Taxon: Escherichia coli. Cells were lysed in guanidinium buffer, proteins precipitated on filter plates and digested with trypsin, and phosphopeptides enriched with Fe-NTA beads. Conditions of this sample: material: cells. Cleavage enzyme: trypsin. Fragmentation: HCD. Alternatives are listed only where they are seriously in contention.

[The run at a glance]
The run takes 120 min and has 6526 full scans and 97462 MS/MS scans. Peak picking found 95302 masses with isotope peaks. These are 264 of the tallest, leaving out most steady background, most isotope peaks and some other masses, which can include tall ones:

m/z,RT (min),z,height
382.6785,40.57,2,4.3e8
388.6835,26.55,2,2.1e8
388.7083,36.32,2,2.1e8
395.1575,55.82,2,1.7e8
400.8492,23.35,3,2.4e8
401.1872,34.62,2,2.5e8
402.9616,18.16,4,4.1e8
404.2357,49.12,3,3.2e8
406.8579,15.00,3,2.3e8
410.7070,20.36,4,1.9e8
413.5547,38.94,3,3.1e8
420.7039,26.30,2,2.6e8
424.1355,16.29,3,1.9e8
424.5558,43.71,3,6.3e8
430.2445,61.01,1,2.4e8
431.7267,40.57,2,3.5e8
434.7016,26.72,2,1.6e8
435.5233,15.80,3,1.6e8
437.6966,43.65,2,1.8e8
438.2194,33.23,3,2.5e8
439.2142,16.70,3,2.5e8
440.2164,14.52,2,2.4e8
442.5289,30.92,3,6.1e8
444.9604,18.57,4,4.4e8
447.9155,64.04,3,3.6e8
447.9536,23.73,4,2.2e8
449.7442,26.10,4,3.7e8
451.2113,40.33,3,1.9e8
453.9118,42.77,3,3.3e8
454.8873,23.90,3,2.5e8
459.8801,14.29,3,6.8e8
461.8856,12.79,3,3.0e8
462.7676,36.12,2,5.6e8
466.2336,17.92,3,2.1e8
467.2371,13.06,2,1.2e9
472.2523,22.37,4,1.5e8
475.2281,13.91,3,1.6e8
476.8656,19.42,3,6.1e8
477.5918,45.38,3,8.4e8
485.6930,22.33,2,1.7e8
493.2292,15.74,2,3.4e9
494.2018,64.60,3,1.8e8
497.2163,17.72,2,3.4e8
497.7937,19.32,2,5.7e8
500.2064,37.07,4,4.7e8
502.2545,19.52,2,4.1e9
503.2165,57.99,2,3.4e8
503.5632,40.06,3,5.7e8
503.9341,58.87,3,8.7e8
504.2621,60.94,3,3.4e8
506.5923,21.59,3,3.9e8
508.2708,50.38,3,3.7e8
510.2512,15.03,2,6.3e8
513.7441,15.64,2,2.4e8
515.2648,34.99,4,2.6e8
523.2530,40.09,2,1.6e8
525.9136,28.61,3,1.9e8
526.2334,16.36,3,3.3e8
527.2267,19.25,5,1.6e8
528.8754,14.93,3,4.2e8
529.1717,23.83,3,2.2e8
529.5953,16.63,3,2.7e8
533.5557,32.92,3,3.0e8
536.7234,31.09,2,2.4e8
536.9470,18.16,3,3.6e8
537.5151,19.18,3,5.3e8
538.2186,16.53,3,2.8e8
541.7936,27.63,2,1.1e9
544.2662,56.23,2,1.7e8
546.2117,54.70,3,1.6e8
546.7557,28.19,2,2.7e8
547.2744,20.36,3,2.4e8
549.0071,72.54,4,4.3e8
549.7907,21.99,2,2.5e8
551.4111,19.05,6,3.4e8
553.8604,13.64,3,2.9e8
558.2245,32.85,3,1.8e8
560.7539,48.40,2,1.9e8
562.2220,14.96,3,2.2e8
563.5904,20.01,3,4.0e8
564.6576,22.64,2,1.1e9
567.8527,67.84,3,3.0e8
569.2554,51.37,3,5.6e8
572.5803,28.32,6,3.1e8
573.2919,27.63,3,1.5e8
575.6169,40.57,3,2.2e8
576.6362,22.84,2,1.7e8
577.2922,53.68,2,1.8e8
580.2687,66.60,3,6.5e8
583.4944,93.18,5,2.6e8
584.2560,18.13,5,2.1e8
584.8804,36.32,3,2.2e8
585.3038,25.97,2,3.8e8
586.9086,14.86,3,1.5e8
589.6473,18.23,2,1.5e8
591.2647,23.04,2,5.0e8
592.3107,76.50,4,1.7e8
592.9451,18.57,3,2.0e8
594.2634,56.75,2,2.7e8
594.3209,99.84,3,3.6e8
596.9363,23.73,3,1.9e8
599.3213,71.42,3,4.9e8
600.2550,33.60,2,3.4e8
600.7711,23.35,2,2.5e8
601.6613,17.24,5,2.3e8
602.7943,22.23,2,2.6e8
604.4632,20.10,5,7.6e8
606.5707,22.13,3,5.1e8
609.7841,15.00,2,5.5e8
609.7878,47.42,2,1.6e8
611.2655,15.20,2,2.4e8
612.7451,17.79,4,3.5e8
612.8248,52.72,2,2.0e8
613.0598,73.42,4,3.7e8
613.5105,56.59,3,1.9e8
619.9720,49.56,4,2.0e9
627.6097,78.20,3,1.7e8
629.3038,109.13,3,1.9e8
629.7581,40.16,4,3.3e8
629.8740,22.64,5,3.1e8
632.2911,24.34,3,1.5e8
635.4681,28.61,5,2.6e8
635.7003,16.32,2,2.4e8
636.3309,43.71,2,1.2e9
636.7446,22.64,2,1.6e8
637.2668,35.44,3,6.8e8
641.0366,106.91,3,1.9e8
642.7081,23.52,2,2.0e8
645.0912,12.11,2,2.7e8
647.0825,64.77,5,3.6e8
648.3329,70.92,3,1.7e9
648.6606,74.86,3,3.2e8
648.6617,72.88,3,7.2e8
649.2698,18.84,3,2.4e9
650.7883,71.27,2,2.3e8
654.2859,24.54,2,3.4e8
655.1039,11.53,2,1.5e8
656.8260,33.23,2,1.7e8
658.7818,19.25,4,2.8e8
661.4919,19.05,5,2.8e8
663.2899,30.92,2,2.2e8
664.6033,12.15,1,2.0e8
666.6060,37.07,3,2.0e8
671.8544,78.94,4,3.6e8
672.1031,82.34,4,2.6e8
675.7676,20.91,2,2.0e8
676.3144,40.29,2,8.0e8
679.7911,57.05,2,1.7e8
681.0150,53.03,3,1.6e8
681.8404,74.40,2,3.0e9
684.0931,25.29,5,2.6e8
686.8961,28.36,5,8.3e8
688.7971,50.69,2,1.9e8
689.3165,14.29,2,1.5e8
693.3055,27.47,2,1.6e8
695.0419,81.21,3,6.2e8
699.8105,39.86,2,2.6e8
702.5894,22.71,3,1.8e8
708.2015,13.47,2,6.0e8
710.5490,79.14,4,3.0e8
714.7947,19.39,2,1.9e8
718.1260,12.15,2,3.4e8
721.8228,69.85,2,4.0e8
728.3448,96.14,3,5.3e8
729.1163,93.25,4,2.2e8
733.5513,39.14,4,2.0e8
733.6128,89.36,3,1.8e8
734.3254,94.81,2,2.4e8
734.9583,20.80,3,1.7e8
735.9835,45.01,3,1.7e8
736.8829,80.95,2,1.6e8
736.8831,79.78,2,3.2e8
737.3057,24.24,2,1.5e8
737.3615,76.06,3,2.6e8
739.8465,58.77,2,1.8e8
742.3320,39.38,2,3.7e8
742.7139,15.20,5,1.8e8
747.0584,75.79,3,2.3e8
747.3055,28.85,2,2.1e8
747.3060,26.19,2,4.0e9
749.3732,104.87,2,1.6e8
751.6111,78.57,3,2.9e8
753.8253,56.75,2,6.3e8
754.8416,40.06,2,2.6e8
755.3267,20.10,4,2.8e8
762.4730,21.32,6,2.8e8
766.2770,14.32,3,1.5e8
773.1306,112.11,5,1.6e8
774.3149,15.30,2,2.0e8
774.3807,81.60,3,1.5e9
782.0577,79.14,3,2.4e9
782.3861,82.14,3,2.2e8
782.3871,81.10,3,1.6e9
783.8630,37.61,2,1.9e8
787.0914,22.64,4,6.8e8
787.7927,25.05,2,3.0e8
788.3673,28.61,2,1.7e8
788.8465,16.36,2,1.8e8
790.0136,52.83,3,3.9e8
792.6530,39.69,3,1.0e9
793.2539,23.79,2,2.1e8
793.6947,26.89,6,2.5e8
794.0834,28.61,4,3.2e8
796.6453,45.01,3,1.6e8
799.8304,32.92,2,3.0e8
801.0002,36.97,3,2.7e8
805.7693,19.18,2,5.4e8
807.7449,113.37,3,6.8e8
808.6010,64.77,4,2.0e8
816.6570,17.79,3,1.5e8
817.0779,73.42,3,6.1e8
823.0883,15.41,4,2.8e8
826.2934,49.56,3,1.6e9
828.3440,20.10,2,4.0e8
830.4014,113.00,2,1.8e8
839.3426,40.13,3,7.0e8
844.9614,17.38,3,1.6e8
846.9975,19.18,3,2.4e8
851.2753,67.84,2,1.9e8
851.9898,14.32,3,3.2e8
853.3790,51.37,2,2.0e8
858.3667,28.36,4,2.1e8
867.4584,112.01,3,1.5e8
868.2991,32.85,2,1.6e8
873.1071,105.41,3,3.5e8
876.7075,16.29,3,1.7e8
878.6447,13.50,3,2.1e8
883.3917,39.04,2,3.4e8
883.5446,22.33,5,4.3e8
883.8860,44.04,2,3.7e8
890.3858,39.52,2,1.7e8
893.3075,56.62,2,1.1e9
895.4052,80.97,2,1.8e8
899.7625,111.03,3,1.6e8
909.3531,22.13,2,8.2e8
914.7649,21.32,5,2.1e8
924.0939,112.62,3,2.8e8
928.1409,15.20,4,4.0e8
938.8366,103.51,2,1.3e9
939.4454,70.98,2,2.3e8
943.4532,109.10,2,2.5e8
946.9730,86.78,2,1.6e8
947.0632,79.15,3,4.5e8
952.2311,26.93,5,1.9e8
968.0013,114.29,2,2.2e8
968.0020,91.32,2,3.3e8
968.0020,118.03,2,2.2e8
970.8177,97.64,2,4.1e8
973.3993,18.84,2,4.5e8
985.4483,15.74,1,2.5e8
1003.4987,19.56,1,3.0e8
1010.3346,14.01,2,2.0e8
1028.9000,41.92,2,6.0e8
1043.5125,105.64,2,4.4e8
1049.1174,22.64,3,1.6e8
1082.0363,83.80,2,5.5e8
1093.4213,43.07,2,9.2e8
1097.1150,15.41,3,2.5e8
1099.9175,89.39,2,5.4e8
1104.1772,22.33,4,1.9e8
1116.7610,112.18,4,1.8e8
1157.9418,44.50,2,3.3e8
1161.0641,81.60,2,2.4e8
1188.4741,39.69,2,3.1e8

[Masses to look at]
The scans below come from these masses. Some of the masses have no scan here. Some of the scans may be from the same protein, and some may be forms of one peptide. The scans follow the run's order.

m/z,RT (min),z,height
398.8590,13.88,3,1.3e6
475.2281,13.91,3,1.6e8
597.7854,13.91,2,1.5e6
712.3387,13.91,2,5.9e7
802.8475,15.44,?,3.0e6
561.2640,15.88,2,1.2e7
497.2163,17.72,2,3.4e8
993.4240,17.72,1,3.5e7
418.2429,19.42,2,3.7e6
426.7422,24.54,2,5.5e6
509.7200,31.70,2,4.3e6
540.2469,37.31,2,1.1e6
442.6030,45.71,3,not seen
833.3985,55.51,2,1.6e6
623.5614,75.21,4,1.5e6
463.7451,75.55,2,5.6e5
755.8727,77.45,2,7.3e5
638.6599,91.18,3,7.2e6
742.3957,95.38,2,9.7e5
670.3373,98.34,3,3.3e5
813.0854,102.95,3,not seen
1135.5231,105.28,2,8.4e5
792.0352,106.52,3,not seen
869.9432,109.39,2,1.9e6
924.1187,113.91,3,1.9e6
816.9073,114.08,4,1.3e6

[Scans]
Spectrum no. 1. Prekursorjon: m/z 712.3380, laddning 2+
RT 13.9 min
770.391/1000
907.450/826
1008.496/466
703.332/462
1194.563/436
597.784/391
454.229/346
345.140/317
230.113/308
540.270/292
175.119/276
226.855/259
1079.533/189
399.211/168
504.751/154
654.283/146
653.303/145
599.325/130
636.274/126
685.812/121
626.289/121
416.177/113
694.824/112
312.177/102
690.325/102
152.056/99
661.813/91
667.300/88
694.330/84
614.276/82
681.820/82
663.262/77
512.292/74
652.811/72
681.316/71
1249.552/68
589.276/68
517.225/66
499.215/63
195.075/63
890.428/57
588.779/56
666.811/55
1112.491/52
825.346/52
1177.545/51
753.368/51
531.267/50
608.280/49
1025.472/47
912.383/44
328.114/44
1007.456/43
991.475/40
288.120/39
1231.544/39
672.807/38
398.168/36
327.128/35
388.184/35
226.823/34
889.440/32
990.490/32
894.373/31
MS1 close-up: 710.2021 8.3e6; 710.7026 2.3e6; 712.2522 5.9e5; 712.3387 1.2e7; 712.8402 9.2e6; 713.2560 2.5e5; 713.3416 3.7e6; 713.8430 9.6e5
Identified fragments: 175.119 y1 +R | 312.177 y2 +H | 399.211 y3 +S | 512.292 y4 +L | 599.325 y5 +S | 770.391 y7 +GN | 907.450 y8 +H | 454.229 y8++ | 1008.496 y9 +T | 504.751 y9++ | 1079.533 y10 +A | 540.270 y10++ | 1194.563 y11 +D | 597.784 y11++ | 661.813 y12++ +Q | 230.113 b2 +TQ | 345.140 b3 +D | 416.177 b4 +A | 517.225 b5 +T | 654.283 b6 +H | 825.346 b8 +GN | 912.383 b9 +S | 1025.472 b10 +L | 1112.491 b11 +S | 1249.552 b12 +H | 753.368 y7-NH3 | 889.440 y8-H2O | 890.428 y8-NH3 | 990.490 y9-H2O | 991.475 y9-NH3 | 531.267 y10-H2O++ | 588.779 y11-H2O++ | 589.276 y11-NH3++ | 652.811 y12-H2O++ | 653.303 y12-NH3++ | 327.128 b3-H2O | 328.114 b3-NH3 | 398.168 b4-H2O | 499.215 b5-H2O | 636.274 b6-H2O | 894.373 b9-H2O | 1007.456 b10-H2O | 1231.544 b12-H2O | 388.184 a4 | 626.289 a6 | 703.332 precursor-H2O++ | 288.120 int DAT
Suggested sequence: TQDATHGNSLSHR, probability 0.99

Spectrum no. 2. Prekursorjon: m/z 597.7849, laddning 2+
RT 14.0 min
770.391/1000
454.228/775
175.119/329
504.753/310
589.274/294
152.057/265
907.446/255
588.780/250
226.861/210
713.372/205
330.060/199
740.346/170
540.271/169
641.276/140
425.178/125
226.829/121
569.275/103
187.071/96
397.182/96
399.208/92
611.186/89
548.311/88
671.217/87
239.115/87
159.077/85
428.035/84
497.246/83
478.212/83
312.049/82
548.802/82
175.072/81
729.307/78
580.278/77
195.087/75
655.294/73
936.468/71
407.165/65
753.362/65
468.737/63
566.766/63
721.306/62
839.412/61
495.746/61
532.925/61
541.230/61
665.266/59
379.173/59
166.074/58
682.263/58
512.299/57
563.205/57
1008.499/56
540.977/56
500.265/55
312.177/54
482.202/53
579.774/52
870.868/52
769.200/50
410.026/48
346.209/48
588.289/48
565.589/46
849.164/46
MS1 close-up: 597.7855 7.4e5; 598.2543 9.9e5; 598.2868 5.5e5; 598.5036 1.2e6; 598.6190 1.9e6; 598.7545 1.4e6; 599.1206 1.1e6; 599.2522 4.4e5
Against scan 1, this peptide measures about 229.11 Da lighter. The two peak together, so the shorter may have broken off the longer in the ion source. Shared peaks include that scan's y3, y4, y7, y8, y8++, y9, y9++ and y10++. Shifted by that mass: that scan's b4 to 187.071 (b2 here), b6 to 425.178 (b4 here).
Identified fragments: 175.119 y1 +R | 312.177 y2 +H | 399.208 y3 +S | 512.299 y4 +L | 713.372 y6 +NS | 770.391 y7 +G | 907.446 y8 +H | 454.228 y8++ | 1008.499 y9 +T | 504.753 y9++ | 540.271 y10++ +A | 187.071 b2 +DA | 425.178 b4 +TH | 482.202 b5 +G | 753.362 y7-NH3 | 495.746 y9-H2O++ | 407.165 b4-H2O | 665.266 b7-H2O | 159.077 a2 | 397.182 a4 | 588.780 precursor-H2O++ | 589.274 precursor-NH3++ | 195.087 int HG | 239.115 int TH
Suggested sequence: DATHGNSLSHR, probability 0.99

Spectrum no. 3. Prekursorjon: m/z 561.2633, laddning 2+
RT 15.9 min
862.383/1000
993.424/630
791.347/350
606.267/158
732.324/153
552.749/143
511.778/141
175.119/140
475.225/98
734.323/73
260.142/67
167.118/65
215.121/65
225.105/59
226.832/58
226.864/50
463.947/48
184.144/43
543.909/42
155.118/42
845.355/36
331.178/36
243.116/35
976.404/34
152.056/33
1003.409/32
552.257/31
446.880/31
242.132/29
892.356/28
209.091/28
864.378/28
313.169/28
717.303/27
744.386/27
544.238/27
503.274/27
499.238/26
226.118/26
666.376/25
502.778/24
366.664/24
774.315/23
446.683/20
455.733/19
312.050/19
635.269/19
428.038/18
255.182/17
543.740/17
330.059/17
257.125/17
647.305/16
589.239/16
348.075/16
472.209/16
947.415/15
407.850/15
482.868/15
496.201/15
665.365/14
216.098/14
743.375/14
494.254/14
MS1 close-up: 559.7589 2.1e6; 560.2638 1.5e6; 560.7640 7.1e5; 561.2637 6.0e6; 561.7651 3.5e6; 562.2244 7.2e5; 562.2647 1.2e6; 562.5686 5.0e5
Identified fragments: 175.119 y1 +R | 475.225 y4 +GNE | 606.267 y5 +M | 734.323 y6 +Q | 791.347 y7 +G | 862.383 y8 +A | 993.424 y9 +M | 260.142 b2 +KM | 331.178 b3 +A | 647.305 b6 +GQM | 947.415 b9 +GNE | 589.239 y5-NH3 | 717.303 y6-NH3 | 774.315 y7-NH3 | 845.355 y8-NH3 | 976.404 y9-NH3 | 242.132 b2-H2O | 243.116 b2-NH3 | 313.169 b3-H2O | 499.238 b5-NH3 | 552.257 precursor-H2O++ | 552.749 precursor-NH3++ | 257.125 int AGQ
Suggested sequence: KMAGQMGNER, probability 0.99
Likely interfering peptide: ETC[+57.0215]PYC[+57.0215]HR [z=2] - 472.209 y3 | 635.269 y4 | 732.324 y5 | 892.356 y6

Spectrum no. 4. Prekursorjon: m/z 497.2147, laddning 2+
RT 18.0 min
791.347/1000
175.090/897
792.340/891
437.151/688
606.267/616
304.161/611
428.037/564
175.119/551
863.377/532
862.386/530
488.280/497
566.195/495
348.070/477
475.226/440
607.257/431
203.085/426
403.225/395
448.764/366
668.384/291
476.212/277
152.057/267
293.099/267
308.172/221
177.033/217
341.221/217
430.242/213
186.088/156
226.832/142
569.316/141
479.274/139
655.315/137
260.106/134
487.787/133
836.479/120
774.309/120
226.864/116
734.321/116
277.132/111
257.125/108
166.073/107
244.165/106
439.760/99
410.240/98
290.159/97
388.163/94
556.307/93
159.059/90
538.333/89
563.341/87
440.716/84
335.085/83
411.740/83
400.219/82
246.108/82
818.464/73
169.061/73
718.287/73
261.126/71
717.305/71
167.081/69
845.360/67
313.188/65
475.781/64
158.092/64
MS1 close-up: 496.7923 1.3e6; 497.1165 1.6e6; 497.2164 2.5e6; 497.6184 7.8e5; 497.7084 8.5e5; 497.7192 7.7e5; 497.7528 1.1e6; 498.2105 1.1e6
Against scan 3, this peptide measures about 128.10 Da lighter. The peaks in common include scan 3's y1, y4, y5, y6, y7 and y8. Moved by the same mass: scan 3's b3 to 203.085 (b2 here).
Identified fragments: 175.119 y1 +R | 304.161 y2 +E | 475.226 y4 +GN | 606.267 y5 +M | 734.321 y6 +Q | 791.347 y7 +G | 862.386 y8 +A | 203.085 b2 +MA | 260.106 b3 +G | 388.163 b4 +Q | 158.092 y1-NH3 | 717.305 y6-NH3 | 845.360 y8-NH3 | 175.090 a2 | 257.125 int AGQ
Suggested sequence: MAGQMGNER, probability 0.99

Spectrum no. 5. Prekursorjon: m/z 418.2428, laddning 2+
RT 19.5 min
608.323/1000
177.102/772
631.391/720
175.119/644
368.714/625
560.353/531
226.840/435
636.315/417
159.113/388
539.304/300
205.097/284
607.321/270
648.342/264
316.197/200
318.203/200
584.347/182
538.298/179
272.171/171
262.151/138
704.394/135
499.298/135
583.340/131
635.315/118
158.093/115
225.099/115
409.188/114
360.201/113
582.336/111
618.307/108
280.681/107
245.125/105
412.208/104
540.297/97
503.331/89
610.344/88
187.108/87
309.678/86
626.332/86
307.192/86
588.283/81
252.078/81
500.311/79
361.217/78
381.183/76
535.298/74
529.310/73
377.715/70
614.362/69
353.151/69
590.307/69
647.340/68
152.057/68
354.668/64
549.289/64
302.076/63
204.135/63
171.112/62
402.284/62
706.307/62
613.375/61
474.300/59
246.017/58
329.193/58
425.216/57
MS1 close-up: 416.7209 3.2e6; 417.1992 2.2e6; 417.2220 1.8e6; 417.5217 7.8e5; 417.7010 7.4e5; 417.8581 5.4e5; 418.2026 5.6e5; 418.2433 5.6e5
Identified fragments: 175.119 y1 +R | 402.284 y3 +VK | 503.331 y4 +T | 560.353 y5 +G | 280.681 y5++ | 631.391 y6 +A | 316.197 y6++ | 205.097 b2 +GF | 158.093 y1-NH3 | 272.171 y5-NH3++ | 613.375 y6-H2O | 614.362 y6-NH3 | 307.192 y6-H2O++ | 177.102 a2
Suggested sequence: GFAGTVKR, probability 0.99

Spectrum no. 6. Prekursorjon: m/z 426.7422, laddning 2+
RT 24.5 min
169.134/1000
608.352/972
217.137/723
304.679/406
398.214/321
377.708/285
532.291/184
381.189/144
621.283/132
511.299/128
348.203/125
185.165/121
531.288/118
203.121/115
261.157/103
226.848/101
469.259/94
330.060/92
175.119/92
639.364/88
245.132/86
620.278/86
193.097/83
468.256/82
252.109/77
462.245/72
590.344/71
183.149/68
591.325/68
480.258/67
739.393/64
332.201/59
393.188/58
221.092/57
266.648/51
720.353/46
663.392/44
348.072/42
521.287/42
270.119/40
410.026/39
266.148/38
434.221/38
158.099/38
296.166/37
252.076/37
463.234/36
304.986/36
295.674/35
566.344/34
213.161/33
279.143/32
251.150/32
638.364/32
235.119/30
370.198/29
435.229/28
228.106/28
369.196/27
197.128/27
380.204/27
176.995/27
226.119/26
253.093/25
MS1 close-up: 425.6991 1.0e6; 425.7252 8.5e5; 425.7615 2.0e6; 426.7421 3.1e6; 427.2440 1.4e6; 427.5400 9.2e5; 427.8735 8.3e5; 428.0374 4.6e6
Identified fragments: 261.157 y2 +NK | 398.214 y3 +H | 511.299 y4 +L | 608.352 y5 +P | 304.679 y5++ | 739.393 y6 +M | 370.198 y6++ | 245.132 b2 +LM | 380.204 y3-H2O | 381.189 y3-NH3 | 591.325 y5-NH3 | 296.166 y5-NH3++ | 217.137 a2 | 251.150 int LH | 252.109 int HN | 348.203 int PLH | 462.245 int PLHN
Suggested sequence: LMPLHNK, probability 0.99

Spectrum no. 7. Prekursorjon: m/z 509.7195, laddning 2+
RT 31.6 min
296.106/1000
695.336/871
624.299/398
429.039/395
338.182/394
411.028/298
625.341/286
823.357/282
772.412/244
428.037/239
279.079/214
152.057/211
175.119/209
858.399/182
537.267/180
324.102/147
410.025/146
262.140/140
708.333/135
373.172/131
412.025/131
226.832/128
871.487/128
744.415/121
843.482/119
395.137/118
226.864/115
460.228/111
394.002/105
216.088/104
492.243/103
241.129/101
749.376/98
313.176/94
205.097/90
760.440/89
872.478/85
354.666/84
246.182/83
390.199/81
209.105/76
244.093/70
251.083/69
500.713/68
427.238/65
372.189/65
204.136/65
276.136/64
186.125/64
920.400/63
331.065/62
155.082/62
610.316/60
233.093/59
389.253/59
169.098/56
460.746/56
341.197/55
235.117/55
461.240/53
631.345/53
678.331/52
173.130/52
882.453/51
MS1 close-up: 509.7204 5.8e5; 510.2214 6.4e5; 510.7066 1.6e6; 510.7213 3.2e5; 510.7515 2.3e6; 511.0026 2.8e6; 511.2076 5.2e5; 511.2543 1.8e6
Identified fragments: 262.140 y2 +DK | 390.199 y3 +Q | 537.267 y4 +F | 624.299 y5 +S | 695.336 y6 +A | 858.399 y7 +Y | 324.102 b2 +C[+57.0215]Y | 395.137 b3 +A | 372.189 y3-H2O | 373.172 y3-NH3 | 296.106 a2 | 500.713 precursor-H2O++
Suggested sequence: C[+57.0215]YASFQDK, probability 0.99

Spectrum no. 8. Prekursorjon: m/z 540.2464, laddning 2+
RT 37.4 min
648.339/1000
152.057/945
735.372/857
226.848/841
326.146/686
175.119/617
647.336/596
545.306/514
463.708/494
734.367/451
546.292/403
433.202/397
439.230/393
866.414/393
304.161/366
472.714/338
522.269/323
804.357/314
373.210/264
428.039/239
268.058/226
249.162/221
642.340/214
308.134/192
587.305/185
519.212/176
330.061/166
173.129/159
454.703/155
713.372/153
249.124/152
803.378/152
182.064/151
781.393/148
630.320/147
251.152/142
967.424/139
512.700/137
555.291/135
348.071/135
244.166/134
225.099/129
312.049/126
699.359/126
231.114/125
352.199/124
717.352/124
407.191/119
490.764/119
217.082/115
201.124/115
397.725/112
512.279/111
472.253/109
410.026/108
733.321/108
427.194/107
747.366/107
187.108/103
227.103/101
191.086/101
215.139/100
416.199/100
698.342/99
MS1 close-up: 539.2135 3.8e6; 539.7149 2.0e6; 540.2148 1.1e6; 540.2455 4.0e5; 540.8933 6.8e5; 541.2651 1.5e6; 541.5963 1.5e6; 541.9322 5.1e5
Identified fragments: 373.210 y3 +PEK | 587.305 y5 +VD | 803.378 y7 +SE | 804.357 b7 | 698.342 y6-H2O | 249.124 a2
Suggested sequence: EFSEVDPEK, probability 0.90

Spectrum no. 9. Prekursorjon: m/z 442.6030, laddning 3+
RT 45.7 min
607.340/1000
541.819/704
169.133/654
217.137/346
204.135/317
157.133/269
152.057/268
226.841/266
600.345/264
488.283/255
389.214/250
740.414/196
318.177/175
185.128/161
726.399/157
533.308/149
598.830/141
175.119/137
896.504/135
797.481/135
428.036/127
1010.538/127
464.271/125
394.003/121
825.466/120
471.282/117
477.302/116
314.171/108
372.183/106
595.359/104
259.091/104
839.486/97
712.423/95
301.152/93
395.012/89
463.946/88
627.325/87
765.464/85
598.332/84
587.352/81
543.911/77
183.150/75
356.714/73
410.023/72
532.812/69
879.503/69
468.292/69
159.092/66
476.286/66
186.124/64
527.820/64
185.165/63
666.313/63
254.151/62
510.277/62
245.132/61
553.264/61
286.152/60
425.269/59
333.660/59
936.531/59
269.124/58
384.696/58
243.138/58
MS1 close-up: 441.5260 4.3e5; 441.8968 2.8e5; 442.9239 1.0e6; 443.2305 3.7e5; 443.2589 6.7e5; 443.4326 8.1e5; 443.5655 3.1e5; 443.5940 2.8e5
Identified fragments: 175.119 y1 +R | 600.345 y5 | 471.282 y8++ +VNK | 527.820 y9++ +I | 476.286 b9++ | 825.466 y7-NH3 | 254.151 b3-H2O
Suggested sequence: GTLIVNKPQSLR, probability 0.90

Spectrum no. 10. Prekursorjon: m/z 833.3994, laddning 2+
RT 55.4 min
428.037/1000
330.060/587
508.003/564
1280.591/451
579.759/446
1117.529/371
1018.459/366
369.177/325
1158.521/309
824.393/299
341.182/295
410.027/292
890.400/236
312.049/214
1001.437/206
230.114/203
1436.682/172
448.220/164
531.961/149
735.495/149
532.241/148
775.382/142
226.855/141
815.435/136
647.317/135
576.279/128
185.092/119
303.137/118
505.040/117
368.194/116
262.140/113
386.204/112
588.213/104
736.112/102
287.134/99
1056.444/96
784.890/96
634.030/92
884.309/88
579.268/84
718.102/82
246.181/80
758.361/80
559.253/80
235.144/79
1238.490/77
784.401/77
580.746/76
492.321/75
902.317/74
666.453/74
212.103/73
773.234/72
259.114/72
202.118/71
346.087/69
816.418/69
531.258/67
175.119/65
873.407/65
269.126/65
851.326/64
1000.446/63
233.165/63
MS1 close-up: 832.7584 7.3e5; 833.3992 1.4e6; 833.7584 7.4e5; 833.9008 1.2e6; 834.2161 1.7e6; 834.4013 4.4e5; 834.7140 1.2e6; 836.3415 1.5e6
Identified fragments: 262.140 y2 +DK | 448.220 y3 +W | 576.279 y4 +Q | 647.317 y5 +A | 775.382 y6 +Q | 890.400 y7 +D | 1018.459 y8 +Q | 1117.529 y9 +V | 1280.591 y10 +Y | 1436.682 y12 +GV | 230.114 b2 +QT | 287.134 b3 +G | 386.204 b4 +V | 559.253 y4-NH3 | 1000.446 y8-H2O | 1001.437 y8-NH3 | 212.103 b2-H2O | 269.126 b3-H2O | 368.194 b4-H2O | 369.177 b4-NH3 | 531.258 b5-H2O | 532.241 b5-NH3 | 873.407 b8-H2O | 202.118 a2 | 824.393 precursor-H2O++
Suggested sequence: QTGVYVQDQAQWDK, probability 0.99

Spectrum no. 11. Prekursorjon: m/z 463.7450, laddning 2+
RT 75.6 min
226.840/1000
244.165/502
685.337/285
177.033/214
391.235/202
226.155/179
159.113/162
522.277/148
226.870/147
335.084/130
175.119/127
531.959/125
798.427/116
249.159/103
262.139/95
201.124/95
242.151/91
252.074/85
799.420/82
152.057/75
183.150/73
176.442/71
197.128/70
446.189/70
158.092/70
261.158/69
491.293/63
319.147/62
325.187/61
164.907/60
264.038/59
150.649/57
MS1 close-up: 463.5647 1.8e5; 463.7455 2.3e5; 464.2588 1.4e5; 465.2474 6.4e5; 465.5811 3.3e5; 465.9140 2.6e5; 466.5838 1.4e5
Identified fragments: 244.165 y2 +PK | 391.235 y3 +F | 522.277 y4 +M | 685.337 y5 +Y | 798.427 y6 +L | 242.151 b3 +GAL | 226.155 y2-H2O
Suggested sequence: GALYMFPK, probability 0.99

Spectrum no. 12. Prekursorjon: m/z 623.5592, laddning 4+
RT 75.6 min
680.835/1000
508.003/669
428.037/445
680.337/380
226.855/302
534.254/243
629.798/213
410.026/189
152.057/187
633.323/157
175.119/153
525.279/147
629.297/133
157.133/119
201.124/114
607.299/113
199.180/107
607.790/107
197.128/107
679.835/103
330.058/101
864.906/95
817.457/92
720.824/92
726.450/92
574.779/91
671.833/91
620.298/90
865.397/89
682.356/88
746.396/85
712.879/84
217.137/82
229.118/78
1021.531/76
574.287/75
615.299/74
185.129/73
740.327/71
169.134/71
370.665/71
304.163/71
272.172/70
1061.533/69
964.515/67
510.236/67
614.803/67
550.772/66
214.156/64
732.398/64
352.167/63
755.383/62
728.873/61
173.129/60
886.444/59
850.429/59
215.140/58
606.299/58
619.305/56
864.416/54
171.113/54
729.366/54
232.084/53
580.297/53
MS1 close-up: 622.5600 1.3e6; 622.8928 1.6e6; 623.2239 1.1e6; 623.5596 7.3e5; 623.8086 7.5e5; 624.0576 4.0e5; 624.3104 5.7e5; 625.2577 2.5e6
Identified fragments: 175.119 y1 +R | 304.163 y2 +E | 534.254 y4 +TE | 633.323 y5 +V | 746.396 y6 +L | 817.457 y7 +A | 964.515 y8 +F | 1021.531 y9 +G | 728.873 y13++ | 850.429 y15++ +NE | 607.299 b5 | 620.298 b17+++ | 615.299 y5-H2O | 729.366 y6-NH3 | 352.167 b6-H2O++ | 864.416 b16-H2O++ | 864.906 b16-NH3++ | 214.156 a2 | 619.305 precursor-NH3++++
Suggested sequence: QINNHNANEAINHGFALVTEER, probability 0.99

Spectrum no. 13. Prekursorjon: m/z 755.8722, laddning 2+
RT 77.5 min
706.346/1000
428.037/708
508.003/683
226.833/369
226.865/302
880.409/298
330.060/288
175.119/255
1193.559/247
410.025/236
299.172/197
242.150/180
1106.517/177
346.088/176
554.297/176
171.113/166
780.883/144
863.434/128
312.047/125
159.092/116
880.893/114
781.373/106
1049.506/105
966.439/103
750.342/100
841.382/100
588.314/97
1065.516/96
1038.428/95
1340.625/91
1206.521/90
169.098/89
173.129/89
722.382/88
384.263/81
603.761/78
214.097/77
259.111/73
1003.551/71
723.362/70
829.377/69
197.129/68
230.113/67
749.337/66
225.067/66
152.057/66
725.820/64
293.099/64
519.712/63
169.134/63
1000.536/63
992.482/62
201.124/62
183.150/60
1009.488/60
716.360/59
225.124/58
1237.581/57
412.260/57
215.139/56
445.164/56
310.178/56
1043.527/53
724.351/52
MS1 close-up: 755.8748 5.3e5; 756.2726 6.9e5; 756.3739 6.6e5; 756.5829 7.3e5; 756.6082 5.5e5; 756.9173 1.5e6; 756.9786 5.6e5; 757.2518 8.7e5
Identified fragments: 175.119 y1 +R | 588.314 y5 | 716.360 y6 +Q | 863.434 y7 +F | 992.482 y8 +E | 1049.506 y9 +G | 1106.517 y10 +G | 1193.559 y11 +S | 1340.625 y12 +F | 706.346 y13++ +A | 171.113 b2 +VA | 299.172 int LNA
Suggested sequence: VAFSGGEFQLNADR, probability 0.99

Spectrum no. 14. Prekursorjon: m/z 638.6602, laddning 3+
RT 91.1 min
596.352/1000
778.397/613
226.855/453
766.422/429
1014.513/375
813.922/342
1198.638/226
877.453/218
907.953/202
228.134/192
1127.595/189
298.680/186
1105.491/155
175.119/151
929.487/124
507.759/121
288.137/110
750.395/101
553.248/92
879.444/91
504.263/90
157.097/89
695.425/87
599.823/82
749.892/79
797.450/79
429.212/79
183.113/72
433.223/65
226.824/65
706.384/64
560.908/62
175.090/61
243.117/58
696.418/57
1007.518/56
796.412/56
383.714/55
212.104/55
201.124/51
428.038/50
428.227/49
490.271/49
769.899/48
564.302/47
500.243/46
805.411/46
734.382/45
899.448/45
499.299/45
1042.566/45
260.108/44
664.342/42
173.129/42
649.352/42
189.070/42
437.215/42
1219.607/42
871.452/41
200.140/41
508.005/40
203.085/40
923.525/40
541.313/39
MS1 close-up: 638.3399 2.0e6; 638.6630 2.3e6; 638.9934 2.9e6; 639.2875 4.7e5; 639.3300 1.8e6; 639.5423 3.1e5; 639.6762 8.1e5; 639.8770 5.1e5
Identified fragments: 175.119 y1 +R | 437.215 y3 +FD | 664.342 y5 +NL | 877.453 y7 +VN | 1014.513 y8 +H | 507.759 y8++ | 1127.595 y9 +L | 564.302 y9++ | 1198.638 y10 +A | 599.823 y10++ | 649.352 y11++ +V | 706.384 y12++ +N | 749.892 y13++ +S | 813.922 y15++ +AG | 879.444 y16++ +M | 907.953 y17++ +G | 157.097 b2 +VG | 288.137 b3 +M | 805.411 y15-NH3++ | 899.448 y17-NH3++ | 175.090 int MA-CO | 189.070 int GM | 200.140 int NL-CO | 203.085 int MA | 228.134 int NL | 260.108 int GMA | 750.395 y13++ 13C
Suggested sequence: VGMAGSNVALHVNNLFDR, probability 0.99

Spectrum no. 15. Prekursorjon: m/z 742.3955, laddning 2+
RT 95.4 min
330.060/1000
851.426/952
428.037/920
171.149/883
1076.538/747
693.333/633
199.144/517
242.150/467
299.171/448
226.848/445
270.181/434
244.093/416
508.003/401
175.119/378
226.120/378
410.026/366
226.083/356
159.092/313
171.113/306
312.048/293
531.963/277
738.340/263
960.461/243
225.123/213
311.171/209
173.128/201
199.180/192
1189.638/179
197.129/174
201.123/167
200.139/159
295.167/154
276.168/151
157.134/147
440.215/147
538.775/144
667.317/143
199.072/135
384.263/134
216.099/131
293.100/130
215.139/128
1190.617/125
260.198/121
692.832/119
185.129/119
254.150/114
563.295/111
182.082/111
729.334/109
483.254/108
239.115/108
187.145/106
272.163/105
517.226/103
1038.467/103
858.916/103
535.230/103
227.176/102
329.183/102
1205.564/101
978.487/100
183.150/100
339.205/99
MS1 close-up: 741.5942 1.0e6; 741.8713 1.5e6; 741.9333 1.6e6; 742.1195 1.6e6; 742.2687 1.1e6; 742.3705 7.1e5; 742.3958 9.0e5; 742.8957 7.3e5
Identified fragments: 182.082 y1 +Y | 295.167 y2 +L | 185.129 b2 +AI | 738.340 b7 | 851.426 b8 +L | 1076.538 b10 +PQ | 538.775 b10++ | 1189.638 b11 +I | 157.134 a2
Suggested sequence: AIAEHTDLPQILY, probability 0.99

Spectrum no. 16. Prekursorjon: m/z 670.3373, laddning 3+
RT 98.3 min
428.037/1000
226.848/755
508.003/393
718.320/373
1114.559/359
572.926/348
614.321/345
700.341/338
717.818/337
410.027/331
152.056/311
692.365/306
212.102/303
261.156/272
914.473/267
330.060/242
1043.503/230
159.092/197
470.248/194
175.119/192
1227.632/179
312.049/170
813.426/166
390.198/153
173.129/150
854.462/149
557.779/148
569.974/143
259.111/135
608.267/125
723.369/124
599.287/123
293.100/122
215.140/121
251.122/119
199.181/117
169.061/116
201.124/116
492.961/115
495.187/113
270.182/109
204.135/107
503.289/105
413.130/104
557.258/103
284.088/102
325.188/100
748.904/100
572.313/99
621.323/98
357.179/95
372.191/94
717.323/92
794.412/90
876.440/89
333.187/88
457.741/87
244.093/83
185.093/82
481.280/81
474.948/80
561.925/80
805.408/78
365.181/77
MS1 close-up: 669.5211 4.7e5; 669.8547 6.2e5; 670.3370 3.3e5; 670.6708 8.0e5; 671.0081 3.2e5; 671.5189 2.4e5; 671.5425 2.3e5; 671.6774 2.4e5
Identified fragments: 175.119 y1 +R | 333.187 y3 +GT | 470.248 y4 +H | 599.287 y5 +E | 700.341 y6 +T | 813.426 y7 +L | 914.473 y8 +T | 457.741 y8++ | 1043.503 y9 +E | 1114.559 y10 +A | 557.779 y10++ | 1227.632 y11 +I | 614.321 y11++ | 692.365 y13++ +GV | 748.904 y14++ +L | 854.462 y16++ +PN | 569.974 y16+++ | 169.061 b2-H2O | 284.088 b3-H2O | 495.187 b5-H2O | 608.267 b6-H2O | 270.182 int LGV | 325.188 int PNL | 481.280 int PNLGV
Suggested sequence: EGDPNLGVIAETLTEHGTR, probability 0.99

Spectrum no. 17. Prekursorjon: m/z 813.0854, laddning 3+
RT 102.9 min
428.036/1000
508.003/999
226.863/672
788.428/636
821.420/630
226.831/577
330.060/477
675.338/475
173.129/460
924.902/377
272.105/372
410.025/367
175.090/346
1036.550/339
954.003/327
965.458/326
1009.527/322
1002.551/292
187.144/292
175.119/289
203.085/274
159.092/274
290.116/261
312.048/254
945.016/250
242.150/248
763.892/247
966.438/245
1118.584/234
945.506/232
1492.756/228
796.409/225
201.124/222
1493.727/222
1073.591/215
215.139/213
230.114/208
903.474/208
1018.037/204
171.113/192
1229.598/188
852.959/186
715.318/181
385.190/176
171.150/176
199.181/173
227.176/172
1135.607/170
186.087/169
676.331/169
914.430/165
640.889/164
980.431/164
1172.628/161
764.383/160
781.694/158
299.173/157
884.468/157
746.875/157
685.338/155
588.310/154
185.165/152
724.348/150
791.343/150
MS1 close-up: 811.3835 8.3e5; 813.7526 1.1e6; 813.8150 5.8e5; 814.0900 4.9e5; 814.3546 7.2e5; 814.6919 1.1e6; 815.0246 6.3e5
Identified fragments: 821.420 y7 | 1036.550 y9 +SK | 1135.607 y10 +V | 1492.756 y13 +NNE | 746.875 y13++ | 796.409 y14++ +V | 852.959 y15++ +L | 903.474 y16++ +T | 954.003 y17++ +T | 1018.037 y18++ +Q | 203.085 b2 +MA | 290.116 b3 +S | 945.506 b9 | 201.124 y2-NH3 | 1118.584 y10-NH3 | 1009.527 y18-NH3++ | 272.105 b3-H2O | 385.190 b4-H2O | 175.090 a2
Suggested sequence: MASIQTTLVNNEVSKPLFDMAK, probability 0.99

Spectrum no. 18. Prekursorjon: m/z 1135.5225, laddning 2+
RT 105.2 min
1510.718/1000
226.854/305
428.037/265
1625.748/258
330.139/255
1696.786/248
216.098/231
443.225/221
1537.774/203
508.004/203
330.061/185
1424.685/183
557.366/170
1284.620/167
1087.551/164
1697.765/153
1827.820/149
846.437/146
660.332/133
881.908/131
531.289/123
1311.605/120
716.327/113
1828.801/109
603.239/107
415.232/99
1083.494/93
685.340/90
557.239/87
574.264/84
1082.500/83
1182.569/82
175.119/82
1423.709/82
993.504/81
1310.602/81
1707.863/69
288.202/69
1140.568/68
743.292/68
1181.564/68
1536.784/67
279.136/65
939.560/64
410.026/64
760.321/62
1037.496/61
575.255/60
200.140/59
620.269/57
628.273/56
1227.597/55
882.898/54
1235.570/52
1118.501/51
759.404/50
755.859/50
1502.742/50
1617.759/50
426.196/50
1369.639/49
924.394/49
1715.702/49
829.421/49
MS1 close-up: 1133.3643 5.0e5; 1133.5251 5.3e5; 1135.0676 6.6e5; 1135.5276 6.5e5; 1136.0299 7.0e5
Identified fragments: 175.119 y1 +R | 288.202 y2 +I | 531.289 y5 +GGE | 660.332 y6 +E | 759.404 y7 +V | 846.437 y8 +S | 993.504 y9 +F | 1140.568 y10 +F | 1227.597 y11 +S | 1284.620 y12 +G | 1510.718 y14 +PE | 755.859 y14++ | 1625.748 y15 +D | 1696.786 y16 +A | 1827.820 y17 +M | 216.098 b2 +TN | 330.139 b3 +N | 443.225 b4 +L | 574.264 b5 +M | 760.321 b7 +AD | 426.196 b4-NH3 | 557.239 b5-NH3 | 628.273 b6-NH3 | 743.292 b7-NH3 | 415.232 a4
Suggested sequence: TNNLMADPEGSFFSVEGGEIR, probability 0.99
Likely interfering peptide: IDGNYGIILEVNC[+57.0215]QTDFVAK [z=2] - 620.269 b6 | 1082.500 y9 | 1181.564 y10 | 1310.602 y11

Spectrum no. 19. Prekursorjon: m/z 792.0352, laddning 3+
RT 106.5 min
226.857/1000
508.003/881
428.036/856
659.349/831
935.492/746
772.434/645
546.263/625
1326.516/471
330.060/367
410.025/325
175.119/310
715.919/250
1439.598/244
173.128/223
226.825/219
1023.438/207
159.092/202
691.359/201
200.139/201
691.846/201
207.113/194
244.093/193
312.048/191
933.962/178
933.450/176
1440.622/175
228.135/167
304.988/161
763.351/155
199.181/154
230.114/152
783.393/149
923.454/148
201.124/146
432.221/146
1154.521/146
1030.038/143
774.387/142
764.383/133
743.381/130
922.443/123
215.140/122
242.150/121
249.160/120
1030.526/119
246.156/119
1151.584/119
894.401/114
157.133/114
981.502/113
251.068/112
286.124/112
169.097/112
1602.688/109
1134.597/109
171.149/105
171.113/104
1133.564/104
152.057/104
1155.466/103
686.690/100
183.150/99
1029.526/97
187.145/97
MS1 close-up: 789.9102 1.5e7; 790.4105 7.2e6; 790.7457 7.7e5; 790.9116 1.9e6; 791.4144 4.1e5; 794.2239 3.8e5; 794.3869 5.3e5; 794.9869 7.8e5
Identified fragments: 175.119 y1 +R | 246.156 y2 +A | 432.221 y4 +GE | 546.263 y5 +N | 659.349 y6 +I | 772.434 y7 +L | 935.492 y8 +Y | 763.351 b6 | 1326.516 b11 | 1439.598 b12 +L
Suggested sequence: GYELHYMEMGDLYLINGEAR, probability 0.99

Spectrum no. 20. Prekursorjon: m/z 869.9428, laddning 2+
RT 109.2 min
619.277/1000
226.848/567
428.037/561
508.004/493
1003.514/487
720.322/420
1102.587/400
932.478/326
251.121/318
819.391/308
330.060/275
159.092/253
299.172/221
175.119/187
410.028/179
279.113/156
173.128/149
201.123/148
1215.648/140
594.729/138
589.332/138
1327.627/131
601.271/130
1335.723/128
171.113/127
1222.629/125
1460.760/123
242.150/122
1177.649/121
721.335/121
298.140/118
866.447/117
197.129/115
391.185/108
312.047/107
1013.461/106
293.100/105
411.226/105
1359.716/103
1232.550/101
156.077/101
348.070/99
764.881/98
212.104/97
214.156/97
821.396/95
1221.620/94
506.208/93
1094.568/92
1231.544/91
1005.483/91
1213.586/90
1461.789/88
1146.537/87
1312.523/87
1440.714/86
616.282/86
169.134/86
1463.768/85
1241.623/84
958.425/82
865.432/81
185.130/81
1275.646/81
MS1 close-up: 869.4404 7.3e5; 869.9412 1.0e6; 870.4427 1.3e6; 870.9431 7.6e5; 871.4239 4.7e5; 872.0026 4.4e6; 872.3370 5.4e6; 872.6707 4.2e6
Identified fragments: 391.185 y3 +DEK | 619.277 y5 +PM | 720.322 y6 +T | 819.391 y7 +V | 932.478 y8 +I | 1003.514 y9 +A | 1102.587 y10 +V | 1215.648 y11 +I | 1359.716 y13 +GS | 1460.760 y14 +T | 279.113 b2 +MF | 601.271 y5-H2O | 506.208 b5-H2O | 251.121 a2
Suggested sequence: MFTGSIVAIVTPMDEK, probability 0.99

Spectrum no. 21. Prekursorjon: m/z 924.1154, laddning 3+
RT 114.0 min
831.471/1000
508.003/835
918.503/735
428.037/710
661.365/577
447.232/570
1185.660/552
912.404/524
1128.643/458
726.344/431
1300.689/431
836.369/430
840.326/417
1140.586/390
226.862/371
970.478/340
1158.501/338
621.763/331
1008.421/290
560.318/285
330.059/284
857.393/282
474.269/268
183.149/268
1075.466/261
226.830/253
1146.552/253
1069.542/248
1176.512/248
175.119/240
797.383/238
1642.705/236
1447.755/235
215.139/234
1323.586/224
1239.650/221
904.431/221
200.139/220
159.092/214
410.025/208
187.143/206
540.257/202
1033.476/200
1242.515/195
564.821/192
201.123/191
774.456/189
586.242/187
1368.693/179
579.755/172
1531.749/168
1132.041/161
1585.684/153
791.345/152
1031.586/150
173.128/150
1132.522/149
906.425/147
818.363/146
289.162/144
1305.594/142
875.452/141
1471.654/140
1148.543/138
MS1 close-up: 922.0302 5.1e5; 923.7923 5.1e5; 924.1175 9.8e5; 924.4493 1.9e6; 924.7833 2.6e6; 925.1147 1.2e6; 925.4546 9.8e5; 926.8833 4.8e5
Identified fragments: 175.119 y1 +R | 289.162 y3 +GG | 447.232 y5 +GT | 560.318 y6 +L | 661.365 y7 +T | 774.456 y8 +L | 831.471 y9 +G | 918.503 y10 +S | 1031.586 y11 +L | 1128.643 y12 +P | 564.821 y12++ | 1185.660 y13 +G | 1300.689 y14 +D | 1447.755 y15 +F | 540.257 b5 | 726.344 b6 +W | 797.383 b7 +A | 912.404 b8 +D | 1075.466 b9 +Y | 1176.512 b10 +T | 1323.586 b11 +F | 1585.684 b13 +FD | 1642.705 b14 +G | 1158.501 b10-H2O | 579.755 b10-H2O++ | 173.128 int SL-CO | 187.143 int LT-CO | 201.123 int SL | 215.139 int LT | 159.092 immonium W
Suggested sequence: HMASLWADYTFFDGPLSGLTLGTGGR, probability 0.99

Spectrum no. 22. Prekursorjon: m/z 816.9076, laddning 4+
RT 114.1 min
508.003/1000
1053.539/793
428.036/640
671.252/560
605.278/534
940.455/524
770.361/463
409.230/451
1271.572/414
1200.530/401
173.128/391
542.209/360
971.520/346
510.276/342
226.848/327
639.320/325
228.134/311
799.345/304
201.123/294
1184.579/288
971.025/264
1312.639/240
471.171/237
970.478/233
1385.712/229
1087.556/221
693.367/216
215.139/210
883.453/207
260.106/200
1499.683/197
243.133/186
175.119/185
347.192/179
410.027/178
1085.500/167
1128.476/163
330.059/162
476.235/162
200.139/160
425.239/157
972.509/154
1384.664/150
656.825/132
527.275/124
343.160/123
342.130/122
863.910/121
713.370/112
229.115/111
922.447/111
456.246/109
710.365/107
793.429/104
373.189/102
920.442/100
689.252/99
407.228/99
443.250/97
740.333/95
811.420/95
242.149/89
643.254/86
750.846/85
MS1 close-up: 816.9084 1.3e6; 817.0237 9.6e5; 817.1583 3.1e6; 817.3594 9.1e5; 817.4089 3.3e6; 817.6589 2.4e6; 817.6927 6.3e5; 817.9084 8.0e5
Identified fragments: 175.119 y1 +R | 409.230 y3 +PH | 510.276 y4 +T | 639.320 y5 +E | 770.361 y6 +M | 883.453 y7 +L | 970.478 y8 +S | 1085.500 y9 +D | 1200.530 y10 +D | 1271.572 y11 +A | 1384.664 y12 +L | 1499.683 y13 +D | 863.910 y15++ +NL | 920.442 y16++ +L | 201.123 b2 +SL | 710.365 b7 | 811.420 b8 +T | 940.455 b9 +E | 1053.539 b10 +I | 527.275 b10++ | 1184.579 b11 +M | 1312.639 b12 +Q | 656.825 b12++ | 713.370 b13++ +L | 922.447 b9-H2O | 173.128 a2 | 200.139 int LN-CO | 215.139 int EI-CO | 228.134 int LN | 242.149 int QL | 243.133 int EI | 260.106 int MQ | 343.160 int NLD | 373.189 int IMQ | 456.246 int LNLD
Suggested sequence: SLIAGHMTEIMQLLNLDLADDSLMETPHR, probability 0.99

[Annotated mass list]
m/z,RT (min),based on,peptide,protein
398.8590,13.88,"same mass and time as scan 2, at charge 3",DATHGNSLSHR,rplC
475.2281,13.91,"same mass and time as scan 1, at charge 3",TQDATHGNSLSHR,rplC
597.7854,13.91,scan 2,DATHGNSLSHR,rplC
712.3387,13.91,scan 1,TQDATHGNSLSHR,rplC
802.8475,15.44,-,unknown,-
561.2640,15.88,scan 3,KMAGQMGNER,rplC
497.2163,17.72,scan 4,MAGQMGNER,rplC
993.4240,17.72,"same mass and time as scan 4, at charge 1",MAGQMGNER,rplC
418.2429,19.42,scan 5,GFAGTVKR,rplC
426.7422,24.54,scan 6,LMPLHNK,dapA
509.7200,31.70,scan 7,C[+57.0215]YASFQDK,-
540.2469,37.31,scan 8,EFSEVDPEK,-
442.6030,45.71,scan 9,GTLIVNKPQSLR,gshB
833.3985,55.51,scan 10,QTGVYVQDQAQWDK,fhuA
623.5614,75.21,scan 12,QINNHNANEAINHGFALVTEER,mglA
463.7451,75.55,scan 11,GALYMFPK,alaA
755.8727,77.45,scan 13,VAFSGGEFQLNADR,ydgA
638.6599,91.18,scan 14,VGMAGSNVALHVNNLFDR,fhuA
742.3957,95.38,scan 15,AIAEHTDLPQILY,dapA
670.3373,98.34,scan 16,EGDPNLGVIAETLTEHGTR,gshB
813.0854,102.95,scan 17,MASIQTTLVNNEVSKPLFDMAK,ydgA
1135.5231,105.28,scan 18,TNNLMADPEGSFFSVEGGEIR,fhuA
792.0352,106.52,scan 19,GYELHYMEMGDLYLINGEAR,gshB
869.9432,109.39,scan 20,MFTGSIVAIVTPMDEK,dapA
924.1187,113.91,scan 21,HMASLWADYTFFDGPLSGLTLGTGGR,fhuA
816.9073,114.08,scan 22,SLIAGHMTEIMQLLNLDLADDSLMETPHR,folE

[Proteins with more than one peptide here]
- Scans 1, 2, 3, 4 and 5: 5 peptides of Large ribosomal subunit protein uL3 (rplC, P60440). These scans cover residues 117-124, 129-141 and 160-169 of its 209 residues.
- Scans 6, 15 and 20: 3 peptides of 4-hydroxy-tetrahydrodipicolinate synthase (dapA, P63944). These scans cover residues 1-16, 121-133 and 236-242 of its 292 residues.
- Scans 9, 16 and 19: 3 peptides of Glutathione synthetase (gshB, P58578). These scans cover residues 32-51, 109-120 and 175-193 of its 315 residues.
- Scans 10, 14, 18 and 21: 4 peptides of Ferrichrome outer membrane transporter/phage receptor (fhuA, P06971). These scans cover residues 464-477, 579-599, 645-670 and 702-719 of its 747 residues.
- Scans 13 and 17: 2 peptides of Protein YdgA (ydgA, P77804). These scans cover residues 115-136 and 171-184 of its 502 residues.